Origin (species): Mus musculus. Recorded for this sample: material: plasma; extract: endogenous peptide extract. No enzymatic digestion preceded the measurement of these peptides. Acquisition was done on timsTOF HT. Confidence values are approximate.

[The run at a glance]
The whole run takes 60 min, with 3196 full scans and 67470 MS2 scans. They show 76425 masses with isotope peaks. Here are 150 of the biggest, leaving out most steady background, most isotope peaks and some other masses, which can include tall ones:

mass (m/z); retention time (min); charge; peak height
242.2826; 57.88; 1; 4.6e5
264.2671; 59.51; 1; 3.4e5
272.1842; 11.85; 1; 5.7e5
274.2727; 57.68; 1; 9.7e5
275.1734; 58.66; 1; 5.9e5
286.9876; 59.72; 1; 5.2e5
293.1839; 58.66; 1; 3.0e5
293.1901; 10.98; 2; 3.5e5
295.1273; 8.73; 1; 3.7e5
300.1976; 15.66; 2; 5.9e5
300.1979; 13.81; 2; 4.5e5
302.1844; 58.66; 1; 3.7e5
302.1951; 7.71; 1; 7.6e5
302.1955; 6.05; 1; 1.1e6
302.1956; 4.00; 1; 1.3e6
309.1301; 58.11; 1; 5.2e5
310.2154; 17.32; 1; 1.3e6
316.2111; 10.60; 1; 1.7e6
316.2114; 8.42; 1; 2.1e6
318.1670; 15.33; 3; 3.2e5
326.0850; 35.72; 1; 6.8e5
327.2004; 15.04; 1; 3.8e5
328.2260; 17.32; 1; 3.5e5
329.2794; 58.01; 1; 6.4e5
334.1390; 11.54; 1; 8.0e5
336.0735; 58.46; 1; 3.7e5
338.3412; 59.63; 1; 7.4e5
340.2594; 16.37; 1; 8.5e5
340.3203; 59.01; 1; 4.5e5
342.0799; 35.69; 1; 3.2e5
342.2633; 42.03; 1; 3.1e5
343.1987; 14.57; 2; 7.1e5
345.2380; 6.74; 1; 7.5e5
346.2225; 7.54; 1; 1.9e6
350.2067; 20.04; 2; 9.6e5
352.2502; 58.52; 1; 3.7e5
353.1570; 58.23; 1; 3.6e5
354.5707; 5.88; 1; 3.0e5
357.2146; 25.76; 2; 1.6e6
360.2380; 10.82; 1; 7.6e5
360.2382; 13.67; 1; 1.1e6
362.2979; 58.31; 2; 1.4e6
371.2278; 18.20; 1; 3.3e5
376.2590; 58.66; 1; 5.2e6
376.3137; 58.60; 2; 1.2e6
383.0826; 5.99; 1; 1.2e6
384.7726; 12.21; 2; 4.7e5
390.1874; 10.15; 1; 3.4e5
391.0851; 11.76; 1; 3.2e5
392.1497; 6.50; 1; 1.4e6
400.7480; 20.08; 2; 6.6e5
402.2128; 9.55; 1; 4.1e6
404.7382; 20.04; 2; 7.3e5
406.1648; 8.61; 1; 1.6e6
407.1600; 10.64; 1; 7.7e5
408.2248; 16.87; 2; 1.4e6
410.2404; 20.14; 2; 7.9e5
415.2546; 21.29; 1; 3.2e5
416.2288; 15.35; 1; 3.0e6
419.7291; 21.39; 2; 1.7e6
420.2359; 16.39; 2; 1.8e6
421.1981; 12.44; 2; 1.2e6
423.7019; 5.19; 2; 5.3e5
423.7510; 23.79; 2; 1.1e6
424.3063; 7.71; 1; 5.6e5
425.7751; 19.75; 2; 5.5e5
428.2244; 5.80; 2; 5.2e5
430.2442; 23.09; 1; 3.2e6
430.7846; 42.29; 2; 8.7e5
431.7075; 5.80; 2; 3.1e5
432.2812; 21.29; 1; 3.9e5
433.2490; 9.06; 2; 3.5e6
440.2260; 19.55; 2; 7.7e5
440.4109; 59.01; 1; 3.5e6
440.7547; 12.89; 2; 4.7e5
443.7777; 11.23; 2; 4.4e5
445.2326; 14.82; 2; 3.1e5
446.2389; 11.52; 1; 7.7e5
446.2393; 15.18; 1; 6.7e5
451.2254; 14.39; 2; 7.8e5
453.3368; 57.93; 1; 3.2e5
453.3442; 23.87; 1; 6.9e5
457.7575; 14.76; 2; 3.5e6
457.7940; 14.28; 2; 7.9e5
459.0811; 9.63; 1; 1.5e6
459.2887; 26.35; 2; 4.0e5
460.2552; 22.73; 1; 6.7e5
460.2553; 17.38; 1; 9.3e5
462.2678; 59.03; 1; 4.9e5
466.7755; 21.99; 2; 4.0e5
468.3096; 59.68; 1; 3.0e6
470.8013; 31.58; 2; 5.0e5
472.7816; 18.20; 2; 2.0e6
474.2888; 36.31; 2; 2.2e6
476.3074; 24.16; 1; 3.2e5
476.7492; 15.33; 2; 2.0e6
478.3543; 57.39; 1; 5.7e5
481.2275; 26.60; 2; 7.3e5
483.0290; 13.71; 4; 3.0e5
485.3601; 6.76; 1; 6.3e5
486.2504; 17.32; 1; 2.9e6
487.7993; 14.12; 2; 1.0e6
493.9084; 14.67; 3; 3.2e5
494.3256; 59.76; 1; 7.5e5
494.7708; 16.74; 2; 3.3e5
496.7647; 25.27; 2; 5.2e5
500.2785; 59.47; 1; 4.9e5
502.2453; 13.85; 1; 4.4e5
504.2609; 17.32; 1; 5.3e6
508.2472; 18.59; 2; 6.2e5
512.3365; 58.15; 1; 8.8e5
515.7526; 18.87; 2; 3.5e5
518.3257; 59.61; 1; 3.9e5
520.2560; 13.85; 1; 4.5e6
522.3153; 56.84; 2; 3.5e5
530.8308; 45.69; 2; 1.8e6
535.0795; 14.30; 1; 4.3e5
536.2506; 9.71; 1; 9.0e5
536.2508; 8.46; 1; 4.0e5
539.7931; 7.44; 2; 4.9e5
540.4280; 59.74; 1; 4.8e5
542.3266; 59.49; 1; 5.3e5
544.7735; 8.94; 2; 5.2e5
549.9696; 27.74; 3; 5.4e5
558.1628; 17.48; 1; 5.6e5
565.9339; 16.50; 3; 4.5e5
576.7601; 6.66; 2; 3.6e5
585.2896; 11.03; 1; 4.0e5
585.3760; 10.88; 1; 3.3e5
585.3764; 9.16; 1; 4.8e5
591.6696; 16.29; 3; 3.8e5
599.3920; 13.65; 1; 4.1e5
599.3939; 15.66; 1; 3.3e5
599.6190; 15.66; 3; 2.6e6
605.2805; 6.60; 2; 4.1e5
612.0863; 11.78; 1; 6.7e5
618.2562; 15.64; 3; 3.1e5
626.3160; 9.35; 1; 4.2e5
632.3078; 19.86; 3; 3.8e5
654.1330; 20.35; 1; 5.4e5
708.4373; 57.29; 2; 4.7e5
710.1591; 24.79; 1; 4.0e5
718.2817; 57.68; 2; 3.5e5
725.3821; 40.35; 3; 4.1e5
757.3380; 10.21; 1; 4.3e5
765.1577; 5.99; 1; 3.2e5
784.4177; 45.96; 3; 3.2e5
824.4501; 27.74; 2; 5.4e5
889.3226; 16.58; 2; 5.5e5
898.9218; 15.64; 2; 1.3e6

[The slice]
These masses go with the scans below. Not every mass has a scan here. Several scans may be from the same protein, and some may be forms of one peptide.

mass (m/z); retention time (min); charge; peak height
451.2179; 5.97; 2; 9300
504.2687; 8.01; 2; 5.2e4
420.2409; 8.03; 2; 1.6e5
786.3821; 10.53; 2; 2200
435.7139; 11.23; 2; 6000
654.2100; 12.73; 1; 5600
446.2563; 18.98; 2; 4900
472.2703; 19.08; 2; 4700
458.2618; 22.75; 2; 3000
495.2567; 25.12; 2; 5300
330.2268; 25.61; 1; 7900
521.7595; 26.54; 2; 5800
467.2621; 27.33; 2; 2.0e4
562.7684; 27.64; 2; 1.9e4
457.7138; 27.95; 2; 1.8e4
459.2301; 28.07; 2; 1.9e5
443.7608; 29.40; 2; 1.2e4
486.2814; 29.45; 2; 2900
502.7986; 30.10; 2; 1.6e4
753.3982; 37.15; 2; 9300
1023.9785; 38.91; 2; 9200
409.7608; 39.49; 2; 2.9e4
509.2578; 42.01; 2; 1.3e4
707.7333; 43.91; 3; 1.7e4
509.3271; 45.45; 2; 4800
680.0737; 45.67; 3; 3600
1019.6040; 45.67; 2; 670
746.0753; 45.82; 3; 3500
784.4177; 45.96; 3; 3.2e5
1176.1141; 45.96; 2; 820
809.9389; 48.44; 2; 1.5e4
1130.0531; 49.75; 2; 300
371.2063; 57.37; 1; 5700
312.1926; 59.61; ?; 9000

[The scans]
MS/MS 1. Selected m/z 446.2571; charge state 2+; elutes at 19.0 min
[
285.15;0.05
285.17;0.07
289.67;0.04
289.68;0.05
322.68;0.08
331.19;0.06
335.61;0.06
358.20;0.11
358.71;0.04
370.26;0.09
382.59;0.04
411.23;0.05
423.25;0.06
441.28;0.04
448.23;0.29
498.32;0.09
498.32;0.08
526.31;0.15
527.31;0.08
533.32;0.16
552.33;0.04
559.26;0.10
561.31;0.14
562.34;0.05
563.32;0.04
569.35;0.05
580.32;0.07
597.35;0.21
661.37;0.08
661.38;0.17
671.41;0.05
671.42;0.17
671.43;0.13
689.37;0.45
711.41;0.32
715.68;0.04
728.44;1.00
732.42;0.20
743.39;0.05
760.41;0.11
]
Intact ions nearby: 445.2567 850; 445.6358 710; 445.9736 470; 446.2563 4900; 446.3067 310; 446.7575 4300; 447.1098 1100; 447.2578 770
Best hit: YGARIQAL
Probability correct: 0.99
Alternatives: n/a
Source protein: Catalase (Cat, P24270)
Peak assignments:
mz,ion
285.17,internal GAR
331.19,y3
448.23,b4
533.32,a5
561.31,b5
671.42,y6
689.37,b6
711.41,y7-NH3
728.44,y7
732.42,a7
743.39,b7-NH3
760.41,b7

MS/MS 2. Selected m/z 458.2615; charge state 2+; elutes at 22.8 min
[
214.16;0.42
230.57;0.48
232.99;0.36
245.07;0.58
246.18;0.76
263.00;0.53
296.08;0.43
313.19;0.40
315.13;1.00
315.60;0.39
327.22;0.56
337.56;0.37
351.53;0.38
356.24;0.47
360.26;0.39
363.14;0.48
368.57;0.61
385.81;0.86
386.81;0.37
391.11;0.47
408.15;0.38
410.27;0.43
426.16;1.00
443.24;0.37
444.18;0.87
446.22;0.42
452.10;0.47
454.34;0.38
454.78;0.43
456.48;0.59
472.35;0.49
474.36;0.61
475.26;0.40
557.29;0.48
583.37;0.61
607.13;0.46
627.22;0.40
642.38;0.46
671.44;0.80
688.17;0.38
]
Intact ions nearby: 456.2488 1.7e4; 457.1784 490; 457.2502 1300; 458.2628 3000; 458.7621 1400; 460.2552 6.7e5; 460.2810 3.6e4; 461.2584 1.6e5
Best hit: EDAQILKV
Probability correct: 0.75
Alternatives: anything else [0.25]
Source protein: Rho guanine nucleotide exchange factor 7 (Arhgef7, Q9ES28) (or a close relative), if the peptide is right
Peak assignments:
mz,ion
245.07,b2
246.18,y2
315.13,internal DAQ
426.16,b4-H2O
444.18,b4
472.35,y4
583.37,y5-NH3
671.44,y6

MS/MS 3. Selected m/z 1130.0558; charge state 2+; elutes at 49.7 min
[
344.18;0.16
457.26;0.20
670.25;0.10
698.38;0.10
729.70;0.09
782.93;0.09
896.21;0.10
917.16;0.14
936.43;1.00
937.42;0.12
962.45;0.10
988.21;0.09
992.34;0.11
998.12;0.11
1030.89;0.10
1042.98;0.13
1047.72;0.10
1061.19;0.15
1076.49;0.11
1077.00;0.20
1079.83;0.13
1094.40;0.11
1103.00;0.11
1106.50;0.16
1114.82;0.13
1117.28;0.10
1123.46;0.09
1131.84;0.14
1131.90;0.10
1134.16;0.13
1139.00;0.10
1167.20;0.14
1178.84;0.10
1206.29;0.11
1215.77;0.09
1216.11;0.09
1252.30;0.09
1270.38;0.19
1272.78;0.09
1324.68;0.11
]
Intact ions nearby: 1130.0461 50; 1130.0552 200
Best hit: TLEIPGSSDPNIVPDGDFSSLV
Probability correct: 0.60
Alternatives: anything else [0.40]
Source protein: Complement C4-B (C4b, P01029), if the peptide is right
Peak assignments:
mz,ion
344.18,b3
457.26,b4
698.38,b7
936.43,y9

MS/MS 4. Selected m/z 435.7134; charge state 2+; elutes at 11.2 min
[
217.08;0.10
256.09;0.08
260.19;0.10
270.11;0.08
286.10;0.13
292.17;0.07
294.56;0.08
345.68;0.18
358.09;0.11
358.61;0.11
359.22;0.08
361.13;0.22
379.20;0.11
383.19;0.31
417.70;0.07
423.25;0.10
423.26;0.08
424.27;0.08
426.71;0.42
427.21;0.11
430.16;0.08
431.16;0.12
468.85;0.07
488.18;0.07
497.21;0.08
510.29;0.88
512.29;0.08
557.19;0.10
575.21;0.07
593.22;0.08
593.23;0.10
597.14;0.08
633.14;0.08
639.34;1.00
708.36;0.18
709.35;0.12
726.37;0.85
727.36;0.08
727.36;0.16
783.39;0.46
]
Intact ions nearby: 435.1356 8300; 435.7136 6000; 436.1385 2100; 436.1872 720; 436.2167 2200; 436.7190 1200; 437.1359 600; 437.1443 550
Best hit: SGSESYKL
Probability correct: 0.99
Alternatives: n/a
Source protein: Hepatocyte nuclear factor 4-alpha (Hnf4a, P49698)
Peak assignments:
mz,ion
260.19,y2
292.17,internal YK
361.13,b4
379.20,internal SYK
383.19,y7-H2O 2+
423.26,y3
426.71,p-H2O 2+
427.21,p-NH3 2+
430.16,b5-H2O
510.29,y4
593.22,b6-H2O
639.34,y5
708.36,y6-H2O
726.37,y6
783.39,y7

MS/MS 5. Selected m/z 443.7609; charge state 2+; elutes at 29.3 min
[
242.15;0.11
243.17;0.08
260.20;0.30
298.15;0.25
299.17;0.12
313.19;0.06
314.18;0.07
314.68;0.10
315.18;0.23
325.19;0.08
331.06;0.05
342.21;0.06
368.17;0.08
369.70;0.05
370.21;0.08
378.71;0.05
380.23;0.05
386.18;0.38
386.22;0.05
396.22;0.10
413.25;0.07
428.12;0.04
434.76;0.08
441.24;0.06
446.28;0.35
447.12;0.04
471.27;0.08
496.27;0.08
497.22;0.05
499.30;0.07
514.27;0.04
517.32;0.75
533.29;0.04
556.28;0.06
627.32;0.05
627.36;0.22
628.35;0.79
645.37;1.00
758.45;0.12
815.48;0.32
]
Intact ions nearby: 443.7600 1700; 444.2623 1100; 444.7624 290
Best hit: AGIQAWKL
Probability correct: 0.99
Alternatives: n/a
Source protein: Large ribosomal subunit protein mL52 (Mrpl52, Q9D0Y8)
Peak assignments:
mz,ion
242.15,b3
243.17,y2-NH3
260.20,y2
299.17,internal GIQ
313.19,internal IQA
315.18,internal WK
342.21,a4
369.70,b7-NH3 2+
370.21,b4
386.18,internal QAW
386.22,internal AWK
413.25,a5
434.76,p-H2O 2+
441.24,b5
446.28,y3
499.30,y4-H2O
517.32,y4
627.32,b6
628.35,y5-NH3
645.37,y5
758.45,y6
815.48,y7

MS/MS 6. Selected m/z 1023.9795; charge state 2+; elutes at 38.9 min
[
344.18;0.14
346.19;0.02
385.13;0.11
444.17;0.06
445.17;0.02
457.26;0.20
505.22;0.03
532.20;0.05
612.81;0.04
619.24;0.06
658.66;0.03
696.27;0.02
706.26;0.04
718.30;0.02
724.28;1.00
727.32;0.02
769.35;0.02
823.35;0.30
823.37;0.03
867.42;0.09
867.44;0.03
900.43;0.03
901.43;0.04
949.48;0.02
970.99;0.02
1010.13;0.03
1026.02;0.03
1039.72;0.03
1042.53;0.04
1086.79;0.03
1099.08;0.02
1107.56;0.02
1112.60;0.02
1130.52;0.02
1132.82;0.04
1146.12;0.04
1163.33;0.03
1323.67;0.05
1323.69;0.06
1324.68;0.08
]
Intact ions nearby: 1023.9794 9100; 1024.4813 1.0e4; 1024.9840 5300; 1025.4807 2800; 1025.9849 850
Best hit: TLEIPGSSDPNIVPDGDFSS
Probability correct: 0.90
Alternatives: n/a
Source protein: Complement C4-B (C4b, P01029)
Peak assignments:
mz,ion
344.18,b3
444.17,internal PGSSD
457.26,b4
532.20,internal PDGDF
706.26,y7-H2O
724.28,y7
823.35,y8
900.43,b9
1130.52,y11-NH3
1323.69,b13

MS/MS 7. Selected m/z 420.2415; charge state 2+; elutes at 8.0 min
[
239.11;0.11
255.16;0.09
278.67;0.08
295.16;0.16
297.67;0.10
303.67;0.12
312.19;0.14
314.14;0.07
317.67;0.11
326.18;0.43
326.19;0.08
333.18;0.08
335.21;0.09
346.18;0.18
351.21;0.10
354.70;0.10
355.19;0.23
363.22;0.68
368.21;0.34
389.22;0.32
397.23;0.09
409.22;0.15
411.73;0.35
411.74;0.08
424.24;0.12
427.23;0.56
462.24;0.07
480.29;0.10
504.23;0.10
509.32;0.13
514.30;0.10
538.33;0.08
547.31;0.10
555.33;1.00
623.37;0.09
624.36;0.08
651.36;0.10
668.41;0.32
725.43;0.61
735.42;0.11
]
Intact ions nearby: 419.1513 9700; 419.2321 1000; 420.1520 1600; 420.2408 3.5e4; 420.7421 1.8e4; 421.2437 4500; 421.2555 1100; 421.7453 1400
Best hit: NGLKTHGL
Probability correct: 0.99
Alternatives: n/a
Source protein: Complement C4-B (C4b, P01029)
Peak assignments:
mz,ion
239.11,internal TH
317.67,b6-NH3 2+
326.18,y3
326.19,y6-NH3 2+
346.18,b7-NH3 2+
354.70,b7 2+
363.22,y7 2+
409.22,y4-H2O
411.73,p-NH3 2+
427.23,y4
480.29,internal LKTH
514.30,b5
555.33,y5
651.36,b6
668.41,y6
725.43,y7

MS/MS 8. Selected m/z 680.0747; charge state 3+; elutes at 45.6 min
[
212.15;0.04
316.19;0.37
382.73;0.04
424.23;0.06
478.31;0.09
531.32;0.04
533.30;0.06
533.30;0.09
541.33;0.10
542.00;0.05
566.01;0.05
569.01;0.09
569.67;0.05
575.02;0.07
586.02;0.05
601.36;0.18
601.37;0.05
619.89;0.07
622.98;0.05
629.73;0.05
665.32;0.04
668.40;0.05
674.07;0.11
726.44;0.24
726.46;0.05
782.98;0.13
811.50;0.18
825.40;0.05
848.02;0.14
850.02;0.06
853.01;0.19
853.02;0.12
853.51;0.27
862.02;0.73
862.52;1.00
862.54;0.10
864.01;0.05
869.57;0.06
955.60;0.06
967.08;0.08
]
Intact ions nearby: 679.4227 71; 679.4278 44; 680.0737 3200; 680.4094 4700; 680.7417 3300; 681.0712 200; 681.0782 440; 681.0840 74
Best hit: KPRLLLFSPSVVNLGTPLS
Probability correct: 0.90
Alternatives: n/a
Source protein: Complement C4-B (C4b, P01029) (or a close relative)
Peak assignments:
mz,ion
316.19,y3
478.31,b8 2+
619.89,b11 2+
674.07,p-H2O 3+
726.44,b13 2+
782.98,b14 2+
811.50,b15 2+
853.01,b16-H2O 2+
853.51,b16-NH3 2+
862.02,b16 2+
862.52,b16 2+ isotope
955.60,b8
967.08,b18 2+

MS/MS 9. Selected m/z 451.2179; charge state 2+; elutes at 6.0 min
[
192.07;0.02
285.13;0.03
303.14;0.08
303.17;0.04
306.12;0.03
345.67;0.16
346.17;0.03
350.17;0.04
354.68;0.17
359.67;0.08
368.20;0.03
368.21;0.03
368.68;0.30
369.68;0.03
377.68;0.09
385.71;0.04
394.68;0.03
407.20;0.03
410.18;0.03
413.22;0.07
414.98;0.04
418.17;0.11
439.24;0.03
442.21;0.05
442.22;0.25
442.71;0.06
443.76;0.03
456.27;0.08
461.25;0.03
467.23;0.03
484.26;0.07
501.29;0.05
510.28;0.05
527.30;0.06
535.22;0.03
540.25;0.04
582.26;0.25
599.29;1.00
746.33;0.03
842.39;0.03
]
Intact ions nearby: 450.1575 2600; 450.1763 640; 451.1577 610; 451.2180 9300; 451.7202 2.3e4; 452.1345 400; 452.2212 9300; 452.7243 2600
Best hit: RGAQADHF
Probability correct: 0.98
Alternatives: n/a
Source protein: Alanyl-tRNA editing protein Aarsd1 (Aarsd1, Q3THG9)
Peak assignments:
mz,ion
285.13,y2-H2O
303.14,y2
359.67,b7-H2O 2+
368.68,b7 2+
413.22,b4
418.17,y3
442.21,p-H2O 2+
442.71,p-NH3 2+
456.27,a5
467.23,b5-NH3
484.26,b5
582.26,b6-NH3
599.29,b6

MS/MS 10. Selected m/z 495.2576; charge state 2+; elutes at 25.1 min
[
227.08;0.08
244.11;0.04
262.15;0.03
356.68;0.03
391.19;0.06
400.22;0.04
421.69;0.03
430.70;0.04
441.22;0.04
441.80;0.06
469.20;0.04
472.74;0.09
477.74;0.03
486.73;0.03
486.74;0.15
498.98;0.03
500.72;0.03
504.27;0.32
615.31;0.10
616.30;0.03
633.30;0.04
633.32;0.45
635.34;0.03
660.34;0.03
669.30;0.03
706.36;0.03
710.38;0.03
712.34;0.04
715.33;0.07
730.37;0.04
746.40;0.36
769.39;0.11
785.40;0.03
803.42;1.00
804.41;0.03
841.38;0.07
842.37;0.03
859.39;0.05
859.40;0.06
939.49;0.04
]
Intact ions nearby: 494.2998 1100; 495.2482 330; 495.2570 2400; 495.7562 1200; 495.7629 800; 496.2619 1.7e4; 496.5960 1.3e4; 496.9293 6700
Best hit: WGIESREL
Probability correct: 0.99
Alternatives: n/a
Source protein: Caspase recruitment domain-containing protein 19 (Card19, Q9D1I2)
Peak assignments:
mz,ion
244.11,b2
356.68,b6-NH3 2+
400.22,y3-NH3
486.74,p-NH3 2+
504.27,y4
615.31,y5-H2O
616.30,y5-NH3
633.32,y5
712.34,b6-NH3
746.40,y6
785.40,y7-H2O
803.42,y7
841.38,b7-NH3

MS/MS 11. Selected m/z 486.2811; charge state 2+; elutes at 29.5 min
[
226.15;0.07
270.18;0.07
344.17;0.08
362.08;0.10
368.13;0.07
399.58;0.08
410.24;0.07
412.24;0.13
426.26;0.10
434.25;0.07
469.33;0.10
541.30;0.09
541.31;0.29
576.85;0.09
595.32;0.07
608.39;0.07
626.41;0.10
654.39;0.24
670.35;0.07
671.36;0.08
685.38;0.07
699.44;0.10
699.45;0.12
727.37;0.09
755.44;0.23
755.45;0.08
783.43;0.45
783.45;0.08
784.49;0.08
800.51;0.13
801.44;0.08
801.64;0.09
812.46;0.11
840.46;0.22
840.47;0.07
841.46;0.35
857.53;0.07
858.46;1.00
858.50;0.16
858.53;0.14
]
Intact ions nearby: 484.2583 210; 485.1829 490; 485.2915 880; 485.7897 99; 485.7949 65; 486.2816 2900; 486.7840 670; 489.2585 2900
Best hit: IGVRDLEGL
Probability correct: 0.99
Alternatives: n/a
Source protein: Complement C4-B (C4b, P01029) (or a close relative)
Peak assignments:
mz,ion
270.18,b3
541.31,b5
654.39,b6
755.44,a7
783.43,b7
801.44,y7
812.46,a8
840.46,b8
858.46,y8

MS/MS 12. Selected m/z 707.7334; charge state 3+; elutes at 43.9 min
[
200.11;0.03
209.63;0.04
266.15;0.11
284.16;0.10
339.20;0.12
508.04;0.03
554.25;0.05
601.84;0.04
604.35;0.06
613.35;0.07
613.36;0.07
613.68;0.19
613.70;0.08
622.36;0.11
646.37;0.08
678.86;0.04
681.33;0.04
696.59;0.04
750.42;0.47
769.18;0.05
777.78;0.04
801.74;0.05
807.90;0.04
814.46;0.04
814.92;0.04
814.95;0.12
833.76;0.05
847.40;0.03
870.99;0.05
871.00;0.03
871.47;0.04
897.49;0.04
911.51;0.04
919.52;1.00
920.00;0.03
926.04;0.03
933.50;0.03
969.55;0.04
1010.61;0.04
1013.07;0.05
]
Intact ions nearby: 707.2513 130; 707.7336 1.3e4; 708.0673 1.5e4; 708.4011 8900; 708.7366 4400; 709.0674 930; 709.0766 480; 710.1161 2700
Best hit: PSVPLQPVTPLQLFEGRRS
Probability correct: 0.90
Alternatives: n/a
Source protein: Complement C4-B (C4b, P01029) (or a close relative)
Peak assignments:
mz,ion
209.63,y3 2+
266.15,b3-H2O
284.16,b3
339.20,internal PLQ
601.84,y10 2+
604.35,b6-H2O
613.35,y16 3+
622.36,b6
646.37,y17 3+
750.42,y13 2+
814.46,y14 2+
870.99,y15 2+
919.52,b9

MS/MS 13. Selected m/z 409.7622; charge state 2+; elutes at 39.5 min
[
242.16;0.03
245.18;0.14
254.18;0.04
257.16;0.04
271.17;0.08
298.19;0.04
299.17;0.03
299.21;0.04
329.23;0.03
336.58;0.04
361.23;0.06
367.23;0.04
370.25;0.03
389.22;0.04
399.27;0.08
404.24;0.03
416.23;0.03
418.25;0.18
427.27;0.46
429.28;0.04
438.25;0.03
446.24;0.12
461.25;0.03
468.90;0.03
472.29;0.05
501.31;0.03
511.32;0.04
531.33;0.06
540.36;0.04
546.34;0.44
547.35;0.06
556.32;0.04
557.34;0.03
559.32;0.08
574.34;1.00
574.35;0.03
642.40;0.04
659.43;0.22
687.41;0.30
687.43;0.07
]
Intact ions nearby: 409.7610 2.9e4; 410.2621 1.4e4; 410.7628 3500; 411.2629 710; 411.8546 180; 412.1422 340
Best hit: KGAGLFLL
Probability correct: 0.90
Alternatives: n/a
Source protein: Alanyl-tRNA editing protein Aarsd1 (Aarsd1, Q3THG9)
Peak assignments:
mz,ion
245.18,y2
257.16,b3
389.22,internal AGLF
399.27,a5
427.27,b5
556.32,b6-H2O
687.41,b7

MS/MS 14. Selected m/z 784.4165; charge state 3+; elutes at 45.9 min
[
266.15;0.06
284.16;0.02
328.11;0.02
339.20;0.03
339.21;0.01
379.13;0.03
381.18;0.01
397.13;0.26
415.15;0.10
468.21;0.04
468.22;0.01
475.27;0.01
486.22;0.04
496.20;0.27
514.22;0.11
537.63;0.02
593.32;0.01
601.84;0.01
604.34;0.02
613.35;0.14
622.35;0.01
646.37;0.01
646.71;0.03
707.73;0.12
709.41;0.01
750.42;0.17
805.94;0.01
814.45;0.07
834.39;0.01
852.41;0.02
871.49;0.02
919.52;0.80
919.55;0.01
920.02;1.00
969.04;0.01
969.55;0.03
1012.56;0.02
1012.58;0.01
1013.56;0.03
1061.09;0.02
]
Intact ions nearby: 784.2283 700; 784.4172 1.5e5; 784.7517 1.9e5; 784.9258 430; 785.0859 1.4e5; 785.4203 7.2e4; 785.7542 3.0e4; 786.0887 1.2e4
Against scan 12, the neutral mass is about 230.05 Da heavier. The peaks in common include that scan's y10 2+, y13 2+ and y14 2+. Moved by the same mass: scan 12's b3 to 514.22 (b5 here), b6 to 852.41 (b8 here).
Best hit: DDPSVPLQPVTPLQLFEGRRS
Probability correct: 0.90
Alternatives: n/a
Source protein: Complement C4-B (C4b, P01029) (or a close relative)
Peak assignments:
mz,ion
266.15,internal PSV-H2O
284.16,internal PSV
328.11,b3
339.20,internal PLQ
397.13,b4-H2O
415.15,b4
475.27,y4
486.22,a5
496.20,b5-H2O
514.22,b5
593.32,y10-NH3 2+
601.84,y10 2+
622.35,internal PSVPLQ
707.73,y19 3+
750.42,y13 2+
805.94,y14-NH3 2+
814.45,y14 2+
834.39,b8-H2O
852.41,b8
919.52,y16 2+
920.02,y16 2+ isotope
969.04,y17 2+
1012.56,y18 2+
1061.09,y19 2+

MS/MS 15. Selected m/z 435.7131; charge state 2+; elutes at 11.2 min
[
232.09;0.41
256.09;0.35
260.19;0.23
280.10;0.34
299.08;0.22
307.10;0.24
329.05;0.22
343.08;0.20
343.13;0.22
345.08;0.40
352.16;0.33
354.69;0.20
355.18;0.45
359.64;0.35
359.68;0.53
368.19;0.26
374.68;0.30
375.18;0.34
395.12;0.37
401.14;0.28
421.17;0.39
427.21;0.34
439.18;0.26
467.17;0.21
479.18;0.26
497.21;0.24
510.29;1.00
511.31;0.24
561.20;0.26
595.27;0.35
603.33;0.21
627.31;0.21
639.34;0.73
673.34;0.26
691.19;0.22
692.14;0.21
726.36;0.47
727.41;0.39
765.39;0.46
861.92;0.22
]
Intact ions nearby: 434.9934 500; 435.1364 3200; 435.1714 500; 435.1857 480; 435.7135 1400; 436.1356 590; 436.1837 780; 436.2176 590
Same precursor as scan 4 and at about the same time. Shared peaks include that scan's y2, y4, y5 and y6.
Best hit: SGSESYKL
Probability correct: 0.95
Alternatives: n/a
Source protein: Hepatocyte nuclear factor 4-alpha (Hnf4a, P49698)
Peak assignments:
mz,ion
232.09,b3
260.19,y2
343.13,b4-H2O
467.17,internal SESY
510.29,y4
639.34,y5
726.36,y6
765.39,y7-H2O

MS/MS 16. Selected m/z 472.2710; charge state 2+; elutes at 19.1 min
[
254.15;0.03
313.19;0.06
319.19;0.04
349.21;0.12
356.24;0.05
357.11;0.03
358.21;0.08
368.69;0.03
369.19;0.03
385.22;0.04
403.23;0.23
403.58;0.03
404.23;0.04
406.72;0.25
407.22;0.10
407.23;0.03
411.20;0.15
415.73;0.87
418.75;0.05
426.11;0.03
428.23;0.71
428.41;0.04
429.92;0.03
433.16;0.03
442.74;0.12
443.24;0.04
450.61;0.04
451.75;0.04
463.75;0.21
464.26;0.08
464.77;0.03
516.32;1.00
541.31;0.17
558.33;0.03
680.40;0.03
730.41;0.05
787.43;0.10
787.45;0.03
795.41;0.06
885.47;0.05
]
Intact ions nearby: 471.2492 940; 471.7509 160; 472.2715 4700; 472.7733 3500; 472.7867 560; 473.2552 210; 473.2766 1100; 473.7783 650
Best hit: RGVDIRDL
Probability correct: 0.99
Alternatives: n/a
Source protein: MICAL-like protein 1 (Micall1, Q8BGT6)
Peak assignments:
mz,ion
313.19,b3
349.21,b6 2+
385.22,y3-H2O
403.23,y3
406.72,b7 2+
411.20,b4-NH3
428.23,b4
463.75,p-NH3 2+
516.32,y4
541.31,b5
730.41,y6
787.43,y7
795.41,b7-NH3

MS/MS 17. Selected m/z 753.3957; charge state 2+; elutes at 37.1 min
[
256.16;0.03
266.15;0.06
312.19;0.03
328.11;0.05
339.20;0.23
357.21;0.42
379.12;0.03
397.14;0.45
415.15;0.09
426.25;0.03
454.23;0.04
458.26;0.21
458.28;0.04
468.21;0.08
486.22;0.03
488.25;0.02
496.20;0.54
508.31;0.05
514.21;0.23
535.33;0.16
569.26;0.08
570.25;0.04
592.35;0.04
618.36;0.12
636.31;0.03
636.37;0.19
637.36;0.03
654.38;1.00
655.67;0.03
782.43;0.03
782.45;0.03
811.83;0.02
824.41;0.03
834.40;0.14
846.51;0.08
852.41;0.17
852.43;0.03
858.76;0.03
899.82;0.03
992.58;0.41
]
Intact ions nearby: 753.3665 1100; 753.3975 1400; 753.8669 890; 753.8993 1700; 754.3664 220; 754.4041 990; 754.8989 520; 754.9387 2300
Compared with scan 14, the neutral mass is about 845.45 Da lighter. Recurring here: that scan's b3, b4, b5 and b8.
Best hit: DDPSVPLQPVTPLQ
Probability correct: 0.99
Alternatives: n/a
Source protein: Complement C4-B (C4b, P01029) (or a close relative)
Peak assignments:
mz,ion
312.19,internal TPL
328.11,b3
339.20,y3-H2O
357.21,y3
397.14,b4-H2O
415.15,b4
458.26,y4
486.22,a5
496.20,b5-H2O
508.31,internal PVTPL
514.21,b5
535.33,internal PLQPV
636.37,y6-H2O
637.36,y6-NH3
654.38,y6
782.45,y7
824.41,a8
834.40,b8-H2O
852.41,b8
992.58,y9

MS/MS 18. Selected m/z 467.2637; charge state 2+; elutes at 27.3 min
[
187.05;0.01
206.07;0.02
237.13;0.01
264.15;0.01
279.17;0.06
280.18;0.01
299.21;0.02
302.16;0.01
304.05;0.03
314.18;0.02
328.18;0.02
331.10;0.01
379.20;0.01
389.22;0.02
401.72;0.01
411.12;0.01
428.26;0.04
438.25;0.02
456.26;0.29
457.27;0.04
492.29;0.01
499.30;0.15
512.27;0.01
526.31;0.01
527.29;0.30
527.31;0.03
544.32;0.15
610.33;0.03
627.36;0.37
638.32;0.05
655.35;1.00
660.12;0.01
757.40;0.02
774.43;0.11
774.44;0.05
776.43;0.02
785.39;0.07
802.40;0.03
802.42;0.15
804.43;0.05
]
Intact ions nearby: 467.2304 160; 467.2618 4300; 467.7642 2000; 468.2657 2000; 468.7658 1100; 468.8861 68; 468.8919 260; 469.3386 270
Best hit: RGIEAQFL
Probability correct: 0.95
Alternatives: n/a
Source protein: E3 ubiquitin-protein ligase SMURF1 (Smurf1, Q9CUN6) (or a close relative)
Peak assignments:
mz,ion
264.15,b5 2+
279.17,y2
299.21,a3
328.18,b6 2+
389.22,y3-H2O
401.72,b7 2+
428.26,a4
438.25,b4-H2O
456.26,b4
499.30,a5
527.29,b5
627.36,a6
638.32,b6-NH3
655.35,b6
774.43,a7
785.39,b7-NH3
802.42,b7

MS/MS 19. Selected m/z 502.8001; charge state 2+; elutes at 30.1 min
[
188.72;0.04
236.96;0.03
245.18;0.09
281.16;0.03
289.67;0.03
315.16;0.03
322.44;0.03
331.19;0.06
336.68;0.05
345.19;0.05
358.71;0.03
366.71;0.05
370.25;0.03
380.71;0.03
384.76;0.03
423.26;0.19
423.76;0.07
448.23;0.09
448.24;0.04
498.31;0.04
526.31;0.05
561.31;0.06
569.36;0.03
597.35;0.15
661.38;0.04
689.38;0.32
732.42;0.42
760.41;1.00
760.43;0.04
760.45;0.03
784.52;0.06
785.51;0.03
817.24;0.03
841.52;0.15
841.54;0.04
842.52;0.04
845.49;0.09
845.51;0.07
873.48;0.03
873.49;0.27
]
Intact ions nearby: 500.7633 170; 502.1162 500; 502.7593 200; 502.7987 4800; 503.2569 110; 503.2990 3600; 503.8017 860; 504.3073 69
Compared with scan 1, the neutral mass is about 113.09 Da heavier. Shared peaks include that scan's b4, b5, b6 and b7. Shifted by that mass: scan 1's y6 to 784.52 (y7 here), y7 to 841.52 (y8 here).
Best hit: YGARIQALL
Probability correct: 0.99
Alternatives: n/a
Source protein: Catalase (Cat, P24270)
Peak assignments:
mz,ion
245.18,y2
281.16,b5 2+
336.68,b6-NH3 2+
345.19,b6 2+
380.71,b7 2+
448.23,b4
561.31,b5
661.38,a6
689.38,b6
732.42,a7
760.41,b7
784.52,y7
841.52,y8
873.49,b8

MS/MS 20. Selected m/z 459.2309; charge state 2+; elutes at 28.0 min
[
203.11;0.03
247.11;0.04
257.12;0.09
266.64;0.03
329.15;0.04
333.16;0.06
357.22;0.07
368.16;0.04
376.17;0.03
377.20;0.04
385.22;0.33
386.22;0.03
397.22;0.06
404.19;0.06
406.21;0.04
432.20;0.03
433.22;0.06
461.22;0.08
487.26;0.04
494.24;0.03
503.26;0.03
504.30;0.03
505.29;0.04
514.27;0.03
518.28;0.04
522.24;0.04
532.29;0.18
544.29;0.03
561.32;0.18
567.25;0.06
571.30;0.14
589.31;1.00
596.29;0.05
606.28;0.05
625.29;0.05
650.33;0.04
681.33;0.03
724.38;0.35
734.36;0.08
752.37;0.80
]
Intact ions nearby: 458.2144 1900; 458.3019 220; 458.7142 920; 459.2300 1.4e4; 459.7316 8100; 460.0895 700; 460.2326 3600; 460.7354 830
Best hit: KGAGAFGYF
Probability correct: 0.98
Alternatives: n/a
Source protein: Catalase (Cat, P24270)
Peak assignments:
mz,ion
257.12,internal GAGA
266.64,b6 2+
329.15,y2
333.16,internal GAFG
357.22,a5
368.16,y3-H2O
385.22,b5
504.30,a6
514.27,b6-H2O
532.29,b6
561.32,a7
571.30,b7-H2O
589.31,b7
724.38,a8
734.36,b8-H2O
752.37,b8

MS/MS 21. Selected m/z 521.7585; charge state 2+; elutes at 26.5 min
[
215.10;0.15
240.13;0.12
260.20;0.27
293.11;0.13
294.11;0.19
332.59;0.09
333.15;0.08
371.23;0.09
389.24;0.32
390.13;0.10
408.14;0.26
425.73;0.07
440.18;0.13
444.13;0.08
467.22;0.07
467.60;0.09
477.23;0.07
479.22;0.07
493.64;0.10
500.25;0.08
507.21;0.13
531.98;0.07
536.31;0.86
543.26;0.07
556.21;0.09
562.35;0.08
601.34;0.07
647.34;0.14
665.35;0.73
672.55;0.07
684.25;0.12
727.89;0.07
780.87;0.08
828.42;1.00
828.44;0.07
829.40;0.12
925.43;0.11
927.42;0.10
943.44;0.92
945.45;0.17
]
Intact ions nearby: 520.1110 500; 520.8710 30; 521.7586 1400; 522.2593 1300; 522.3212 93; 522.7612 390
Best hit: VDYEFEKL
Probability correct: 0.99
Alternatives: n/a
Source protein: Heat shock 70 kDa protein 12A (Hspa12a, Q8K0U4)
Peak assignments:
mz,ion
215.10,b2
260.20,y2
293.11,internal YE
371.23,y3-H2O
389.24,y3
390.13,internal DYE-H2O
408.14,internal DYE
440.18,internal YEF
479.22,a4
507.21,b4
536.31,y4
647.34,y5-H2O
665.35,y5
828.42,y6
925.43,y7-H2O
943.44,y7

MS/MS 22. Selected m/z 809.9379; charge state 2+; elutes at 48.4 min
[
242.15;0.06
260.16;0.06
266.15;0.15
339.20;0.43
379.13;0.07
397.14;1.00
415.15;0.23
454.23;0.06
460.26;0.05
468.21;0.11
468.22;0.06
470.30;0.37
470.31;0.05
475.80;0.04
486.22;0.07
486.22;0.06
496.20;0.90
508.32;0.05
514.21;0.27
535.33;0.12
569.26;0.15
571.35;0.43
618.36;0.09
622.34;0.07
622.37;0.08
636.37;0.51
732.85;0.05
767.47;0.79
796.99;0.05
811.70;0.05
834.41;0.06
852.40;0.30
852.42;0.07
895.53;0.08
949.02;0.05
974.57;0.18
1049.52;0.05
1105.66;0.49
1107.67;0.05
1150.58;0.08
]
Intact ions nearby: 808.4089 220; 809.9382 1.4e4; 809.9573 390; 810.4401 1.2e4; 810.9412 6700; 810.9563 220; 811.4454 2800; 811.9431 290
Against scan 17, the neutral mass is about 113.08 Da heavier. Recurring here: that scan's b4, b5 and b8. Shifted by that mass: that scan's y3 to 470.30 (y4 here), y4 to 571.35 (y5 here), y6 to 767.47 (y7 here), y7 to 895.53 (y8 here), y9 to 1105.66 (y10 here).
Best hit: DDPSVPLQPVTPLQL
Probability correct: 0.99
Alternatives: n/a
Source protein: Complement C4-B (C4b, P01029) (or a close relative)
Peak assignments:
mz,ion
242.15,y2-H2O
260.16,y2
339.20,internal PLQ
397.14,b4-H2O
415.15,b4
470.30,y4
486.22,a5
496.20,b5-H2O
514.21,b5
535.33,internal PLQPV
571.35,y5
636.37,internal PLQPVT
767.47,y7
834.41,b8-H2O
852.40,b8
895.53,y8
1105.66,y10

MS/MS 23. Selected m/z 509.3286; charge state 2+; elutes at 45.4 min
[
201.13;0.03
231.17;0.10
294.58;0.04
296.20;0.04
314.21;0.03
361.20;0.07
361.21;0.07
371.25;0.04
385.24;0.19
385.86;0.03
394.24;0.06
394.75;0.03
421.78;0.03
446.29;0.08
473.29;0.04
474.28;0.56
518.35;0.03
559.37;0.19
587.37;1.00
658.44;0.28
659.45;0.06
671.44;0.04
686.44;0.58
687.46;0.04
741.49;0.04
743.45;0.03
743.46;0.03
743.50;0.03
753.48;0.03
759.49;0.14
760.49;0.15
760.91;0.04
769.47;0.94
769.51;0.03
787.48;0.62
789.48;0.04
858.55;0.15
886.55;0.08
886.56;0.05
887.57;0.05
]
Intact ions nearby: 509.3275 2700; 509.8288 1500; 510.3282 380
Best hit: RGFILVTVL
Probability correct: 0.99
Alternatives: n/a
Source protein: Indoleamine 2,3-dioxygenase 2 (Ido2, Q8R0V5)
Peak assignments:
mz,ion
231.17,y2
314.21,y3-H2O
361.20,b3
385.24,b7-H2O 2+
394.24,b7 2+
446.29,a4
474.28,b4
559.37,a5
587.37,b5
658.44,a6
686.44,b6
769.47,b7-H2O
787.48,b7
858.55,a8
886.55,b8

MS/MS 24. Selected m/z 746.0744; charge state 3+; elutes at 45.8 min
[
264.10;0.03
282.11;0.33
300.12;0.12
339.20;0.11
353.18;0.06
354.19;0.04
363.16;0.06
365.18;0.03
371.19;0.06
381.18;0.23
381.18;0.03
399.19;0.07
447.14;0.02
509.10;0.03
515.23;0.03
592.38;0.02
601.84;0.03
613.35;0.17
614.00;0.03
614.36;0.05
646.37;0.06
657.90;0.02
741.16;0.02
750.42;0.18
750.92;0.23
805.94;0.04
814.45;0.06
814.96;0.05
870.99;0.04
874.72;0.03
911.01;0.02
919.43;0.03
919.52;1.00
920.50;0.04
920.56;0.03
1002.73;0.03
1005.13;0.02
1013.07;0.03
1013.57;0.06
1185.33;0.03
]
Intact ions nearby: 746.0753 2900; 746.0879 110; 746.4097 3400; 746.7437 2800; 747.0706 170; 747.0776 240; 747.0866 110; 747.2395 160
Against scan 12, this peptide measures about 115.02 Da heavier. Shared peaks include scan 12's y10 2+, y13 2+, y14 2+, y15 2+ and y17 3+. Moved by the same mass: that scan's b3 to 399.19 (b4 here).
Best hit: DPSVPLQPVTPLQLFEGRRS
Probability correct: 0.90
Alternatives: n/a
Source protein: Complement C4-B (C4b, P01029) (or a close relative)
Peak assignments:
mz,ion
282.11,b3-H2O
300.12,b3
339.20,internal PLQ
371.19,a4
381.18,b4-H2O
399.19,b4
601.84,y10 2+
646.37,y17 3+
750.42,y13 2+
750.92,y13 2+ isotope
805.94,y14-NH3 2+
814.45,y14 2+
870.99,y15 2+
911.01,y16-NH3 2+
919.52,y16 2+

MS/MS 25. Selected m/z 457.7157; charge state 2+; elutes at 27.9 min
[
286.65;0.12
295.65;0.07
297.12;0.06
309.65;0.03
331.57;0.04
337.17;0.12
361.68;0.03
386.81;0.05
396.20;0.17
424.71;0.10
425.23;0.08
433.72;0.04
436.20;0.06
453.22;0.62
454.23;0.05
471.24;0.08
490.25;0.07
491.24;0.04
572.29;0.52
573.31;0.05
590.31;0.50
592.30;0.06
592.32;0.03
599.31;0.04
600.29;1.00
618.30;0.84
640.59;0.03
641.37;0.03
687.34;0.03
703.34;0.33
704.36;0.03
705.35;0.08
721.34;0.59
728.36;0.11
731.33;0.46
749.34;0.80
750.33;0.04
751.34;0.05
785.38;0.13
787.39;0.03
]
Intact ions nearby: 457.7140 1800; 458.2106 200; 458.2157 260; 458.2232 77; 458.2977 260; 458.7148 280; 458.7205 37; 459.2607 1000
Best hit: EGARGFMF
Probability correct: 0.99
Alternatives: n/a
Source protein: Insulin-degrading enzyme (Ide, Q9JHR7)
Peak assignments:
mz,ion
297.12,y2
309.65,b6 2+
396.20,b4-H2O
453.22,b5-H2O
471.24,b5
590.31,a6
600.29,b6-H2O
618.30,b6
721.34,a7
728.36,y6
731.33,b7-H2O
749.34,b7
785.38,y7

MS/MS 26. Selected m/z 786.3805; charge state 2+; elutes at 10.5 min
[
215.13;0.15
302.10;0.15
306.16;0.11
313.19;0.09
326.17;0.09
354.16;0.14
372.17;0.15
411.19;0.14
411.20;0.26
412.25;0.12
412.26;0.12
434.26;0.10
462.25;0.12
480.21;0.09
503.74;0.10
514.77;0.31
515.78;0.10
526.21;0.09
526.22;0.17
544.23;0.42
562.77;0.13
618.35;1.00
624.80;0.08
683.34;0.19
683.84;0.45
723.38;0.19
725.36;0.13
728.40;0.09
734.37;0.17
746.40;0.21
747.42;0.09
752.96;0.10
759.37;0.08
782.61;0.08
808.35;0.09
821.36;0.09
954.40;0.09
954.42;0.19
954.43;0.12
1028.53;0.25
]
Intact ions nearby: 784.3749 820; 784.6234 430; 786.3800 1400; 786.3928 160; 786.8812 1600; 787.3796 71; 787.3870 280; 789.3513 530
Best hit: ELEGDPGQQPSKVTS
Probability correct: 0.99
Alternatives: n/a
Source protein: Uncharacterized protein C5orf46 homolog (Gm94, Q3V2D2)
Peak assignments:
mz,ion
302.10,internal EGD
306.16,y3
313.19,internal PSK
354.16,b3-H2O
372.17,b3
411.19,b4-H2O
411.20,internal PGQQ
434.26,y4
514.77,y10 2+
526.21,b5-H2O
544.23,b5
618.35,y6
624.80,b12-H2O 2+
683.34,b13 2+
725.36,b14-NH3 2+
728.40,y7-H2O
746.40,y7
808.35,b8-H2O
954.42,b9
1028.53,y10

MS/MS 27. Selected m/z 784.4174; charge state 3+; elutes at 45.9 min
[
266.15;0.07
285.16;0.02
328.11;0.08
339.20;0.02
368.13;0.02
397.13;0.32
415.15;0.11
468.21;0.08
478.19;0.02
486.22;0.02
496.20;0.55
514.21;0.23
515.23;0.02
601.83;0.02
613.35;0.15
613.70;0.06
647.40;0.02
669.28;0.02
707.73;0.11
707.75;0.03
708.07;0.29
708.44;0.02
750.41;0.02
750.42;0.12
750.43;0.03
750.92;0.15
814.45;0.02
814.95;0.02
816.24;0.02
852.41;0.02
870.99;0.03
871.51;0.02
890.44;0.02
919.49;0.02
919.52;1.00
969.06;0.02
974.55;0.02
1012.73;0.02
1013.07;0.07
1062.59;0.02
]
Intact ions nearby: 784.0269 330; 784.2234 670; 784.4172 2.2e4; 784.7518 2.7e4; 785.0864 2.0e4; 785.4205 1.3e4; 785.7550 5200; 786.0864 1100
The same precursor as scan 14 and at about the same time. Recurring here: scan 14's b5, b8, y10 2+, y13 2+, y14 2+, y16 2+, y17 2+ and y19 3+.
Best hit: DDPSVPLQPVTPLQLFEGRRS
Probability correct: 0.90
Alternatives: n/a
Source protein: Complement C4-B (C4b, P01029) (or a close relative)
Peak assignments:
mz,ion
328.11,b3
339.20,internal PLQ
397.13,b4-H2O
415.15,b4
486.22,a5
496.20,b5-H2O
514.21,b5
601.83,y10 2+
707.73,y19 3+
750.42,y13 2+
750.92,y13 2+ isotope
814.45,y14 2+
814.95,y14 2+ isotope
852.41,b8
870.99,y15 2+
919.52,y16 2+
969.06,y17 2+

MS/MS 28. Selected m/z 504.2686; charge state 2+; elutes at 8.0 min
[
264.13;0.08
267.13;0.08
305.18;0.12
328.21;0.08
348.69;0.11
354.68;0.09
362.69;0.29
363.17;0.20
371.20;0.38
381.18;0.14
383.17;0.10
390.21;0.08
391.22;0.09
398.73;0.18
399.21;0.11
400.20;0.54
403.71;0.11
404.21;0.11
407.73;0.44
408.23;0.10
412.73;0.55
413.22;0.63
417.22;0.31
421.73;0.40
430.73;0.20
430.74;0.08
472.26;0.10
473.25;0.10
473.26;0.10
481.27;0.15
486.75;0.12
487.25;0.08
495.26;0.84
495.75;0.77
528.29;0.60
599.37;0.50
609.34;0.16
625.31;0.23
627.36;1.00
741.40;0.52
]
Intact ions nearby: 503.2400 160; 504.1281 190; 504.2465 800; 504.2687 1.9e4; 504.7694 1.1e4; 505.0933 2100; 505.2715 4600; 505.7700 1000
Best hit: RGADKVNTF
Probability correct: 0.99
Alternatives: n/a
Source protein: ATPase GET3 (Get3, O54984)
Peak assignments:
mz,ion
267.13,y2
305.18,b6-H2O 2+
362.69,b7-NH3 2+
363.17,y3-H2O
371.20,b7 2+
381.18,y3
383.17,b4-NH3
400.20,b4
412.73,b8-H2O 2+
413.22,b8-NH3 2+
421.73,b8 2+
495.26,p-H2O 2+
495.75,p-NH3 2+
528.29,b5
599.37,a6
609.34,b6-H2O
627.36,b6
741.40,b7

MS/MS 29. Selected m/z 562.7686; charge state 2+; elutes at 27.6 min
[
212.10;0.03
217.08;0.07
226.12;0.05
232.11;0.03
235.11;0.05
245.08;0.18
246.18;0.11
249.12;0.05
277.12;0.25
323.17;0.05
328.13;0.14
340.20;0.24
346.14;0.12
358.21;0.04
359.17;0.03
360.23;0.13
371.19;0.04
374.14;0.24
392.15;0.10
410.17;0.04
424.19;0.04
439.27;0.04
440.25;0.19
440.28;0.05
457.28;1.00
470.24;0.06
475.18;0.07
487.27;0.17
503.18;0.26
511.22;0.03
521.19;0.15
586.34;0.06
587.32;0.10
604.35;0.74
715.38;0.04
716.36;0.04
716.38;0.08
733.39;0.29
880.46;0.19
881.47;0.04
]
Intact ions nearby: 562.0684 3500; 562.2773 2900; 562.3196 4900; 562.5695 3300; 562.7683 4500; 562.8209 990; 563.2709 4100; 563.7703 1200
Best hit: EDFEFPNKV
Probability correct: 0.99
Alternatives: n/a
Source protein: Solute carrier family 35 member F5 (Slc35f5, Q8R314)
Peak assignments:
mz,ion
212.10,internal PN
217.08,a2
245.08,b2
246.18,y2
277.12,internal FE
340.20,internal PNK
359.17,internal FPN
360.23,y3
374.14,b3-H2O
392.15,b3
424.19,internal FEF
439.27,y4-H2O
440.25,y4-NH3
457.28,y4
487.27,internal FPNK
503.18,b4-H2O
521.19,b4
587.32,y5-NH3
604.35,y5
715.38,y6-H2O
716.36,y6-NH3
733.39,y6
880.46,y7

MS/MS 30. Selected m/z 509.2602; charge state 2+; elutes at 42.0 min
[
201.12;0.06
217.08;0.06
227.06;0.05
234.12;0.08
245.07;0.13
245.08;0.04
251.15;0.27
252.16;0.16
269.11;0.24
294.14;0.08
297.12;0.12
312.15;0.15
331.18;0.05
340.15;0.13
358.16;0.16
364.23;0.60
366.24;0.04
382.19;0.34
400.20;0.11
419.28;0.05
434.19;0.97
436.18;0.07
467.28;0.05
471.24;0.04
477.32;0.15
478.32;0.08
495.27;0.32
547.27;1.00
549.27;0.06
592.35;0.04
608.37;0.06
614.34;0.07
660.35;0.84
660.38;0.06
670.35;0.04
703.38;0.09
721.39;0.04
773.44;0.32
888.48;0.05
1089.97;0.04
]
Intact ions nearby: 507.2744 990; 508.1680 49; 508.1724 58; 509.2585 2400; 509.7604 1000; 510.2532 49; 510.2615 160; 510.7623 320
Best hit: EDIILHMF
Probability correct: 0.99
Alternatives: n/a
Source protein: Insulin-degrading enzyme (Ide, Q9JHR7)
Peak assignments:
mz,ion
217.08,a2
227.06,b2-H2O
245.07,b2
251.15,internal LH
269.11,internal HM
297.12,y2
340.15,b3-H2O
358.16,b3
364.23,internal ILH
382.19,internal LHM
434.19,y3
471.24,b4
477.32,internal IILH
495.27,internal ILHM
547.27,y4
660.35,y5
703.38,b6-H2O
721.39,b6
773.44,y6
888.48,y7

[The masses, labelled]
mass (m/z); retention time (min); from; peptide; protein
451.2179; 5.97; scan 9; RGAQADHF; Aarsd1
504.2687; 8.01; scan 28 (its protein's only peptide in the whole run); RGADKVNTF; Get3 (rests on one peptide)
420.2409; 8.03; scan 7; NGLKTHGL; C4b
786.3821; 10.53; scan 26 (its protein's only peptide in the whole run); ELEGDPGQQPSKVTS; Gm94 (rests on one peptide)
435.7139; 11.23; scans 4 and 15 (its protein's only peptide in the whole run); SGSESYKL; Hnf4a (rests on one peptide)
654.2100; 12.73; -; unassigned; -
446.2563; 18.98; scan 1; YGARIQAL; Cat
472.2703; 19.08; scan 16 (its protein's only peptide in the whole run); RGVDIRDL; Micall1 (rests on one peptide)
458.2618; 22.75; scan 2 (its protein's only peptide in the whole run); EDAQILKV (uncertain); Arhgef7 (or a close relative), if the peptide is right (rests on one peptide)
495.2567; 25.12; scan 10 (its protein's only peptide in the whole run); WGIESREL; Card19 (rests on one peptide)
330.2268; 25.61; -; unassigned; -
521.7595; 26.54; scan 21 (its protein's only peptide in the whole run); VDYEFEKL; Hspa12a (rests on one peptide)
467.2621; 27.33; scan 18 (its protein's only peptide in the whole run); RGIEAQFL; Smurf1 (or a close relative) (rests on one peptide)
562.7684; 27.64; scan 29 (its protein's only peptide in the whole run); EDFEFPNKV; Slc35f5 (rests on one peptide)
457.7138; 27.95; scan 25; EGARGFMF; Ide
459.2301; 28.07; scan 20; KGAGAFGYF; Cat
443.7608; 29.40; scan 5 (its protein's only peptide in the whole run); AGIQAWKL; Mrpl52 (rests on one peptide)
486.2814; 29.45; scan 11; IGVRDLEGL; C4b (or a close relative)
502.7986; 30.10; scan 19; YGARIQALL; Cat
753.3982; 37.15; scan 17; DDPSVPLQPVTPLQ; C4b (or a close relative)
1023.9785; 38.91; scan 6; TLEIPGSSDPNIVPDGDFSS; C4b
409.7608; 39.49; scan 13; KGAGLFLL; Aarsd1
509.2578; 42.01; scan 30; EDIILHMF; Ide
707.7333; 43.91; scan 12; PSVPLQPVTPLQLFEGRRS; C4b (or a close relative)
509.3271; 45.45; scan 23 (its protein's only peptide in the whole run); RGFILVTVL; Ido2 (rests on one peptide)
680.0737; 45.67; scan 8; KPRLLLFSPSVVNLGTPLS; C4b (or a close relative)
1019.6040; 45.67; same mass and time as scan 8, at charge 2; KPRLLLFSPSVVNLGTPLS; C4b (or a close relative)
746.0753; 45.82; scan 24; DPSVPLQPVTPLQLFEGRRS; C4b (or a close relative)
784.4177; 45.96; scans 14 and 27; DDPSVPLQPVTPLQLFEGRRS; C4b (or a close relative)
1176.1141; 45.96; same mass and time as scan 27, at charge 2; DDPSVPLQPVTPLQLFEGRRS; C4b (or a close relative)
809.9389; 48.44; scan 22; DDPSVPLQPVTPLQL; C4b (or a close relative)
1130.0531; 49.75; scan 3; TLEIPGSSDPNIVPDGDFSSLV (uncertain); C4b, if the peptide is right
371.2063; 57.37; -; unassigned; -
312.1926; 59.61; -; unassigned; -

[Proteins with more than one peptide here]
- Scans 1, 19 and 20: 3 peptides of Catalase (Cat, P24270). These scans cover residues 77-85 and 489-497 of its 527 residues.
- Scans 6, 7, 8, 11, 12, 14, 17, 22, 24 and 27: 9 peptides of Complement C4-B (C4b, P01029). These scans cover residues 20-38, 326-334, 953-972, 1333-1340 and 1423-1443 of its 1738 residues. 7 of the peptides could also come from a close relative. Scan 3 may belong here too.
- Scans 9 and 13: 2 peptides of Alanyl-tRNA editing protein Aarsd1 (Aarsd1, Q3THG9). These scans cover residues 75-82 and 348-355 of its 412 residues.
- Scans 25 and 30: 2 peptides of Insulin-degrading enzyme (Ide, Q9JHR7). These scans cover residues 365-372 and 388-395 of its 1019 residues.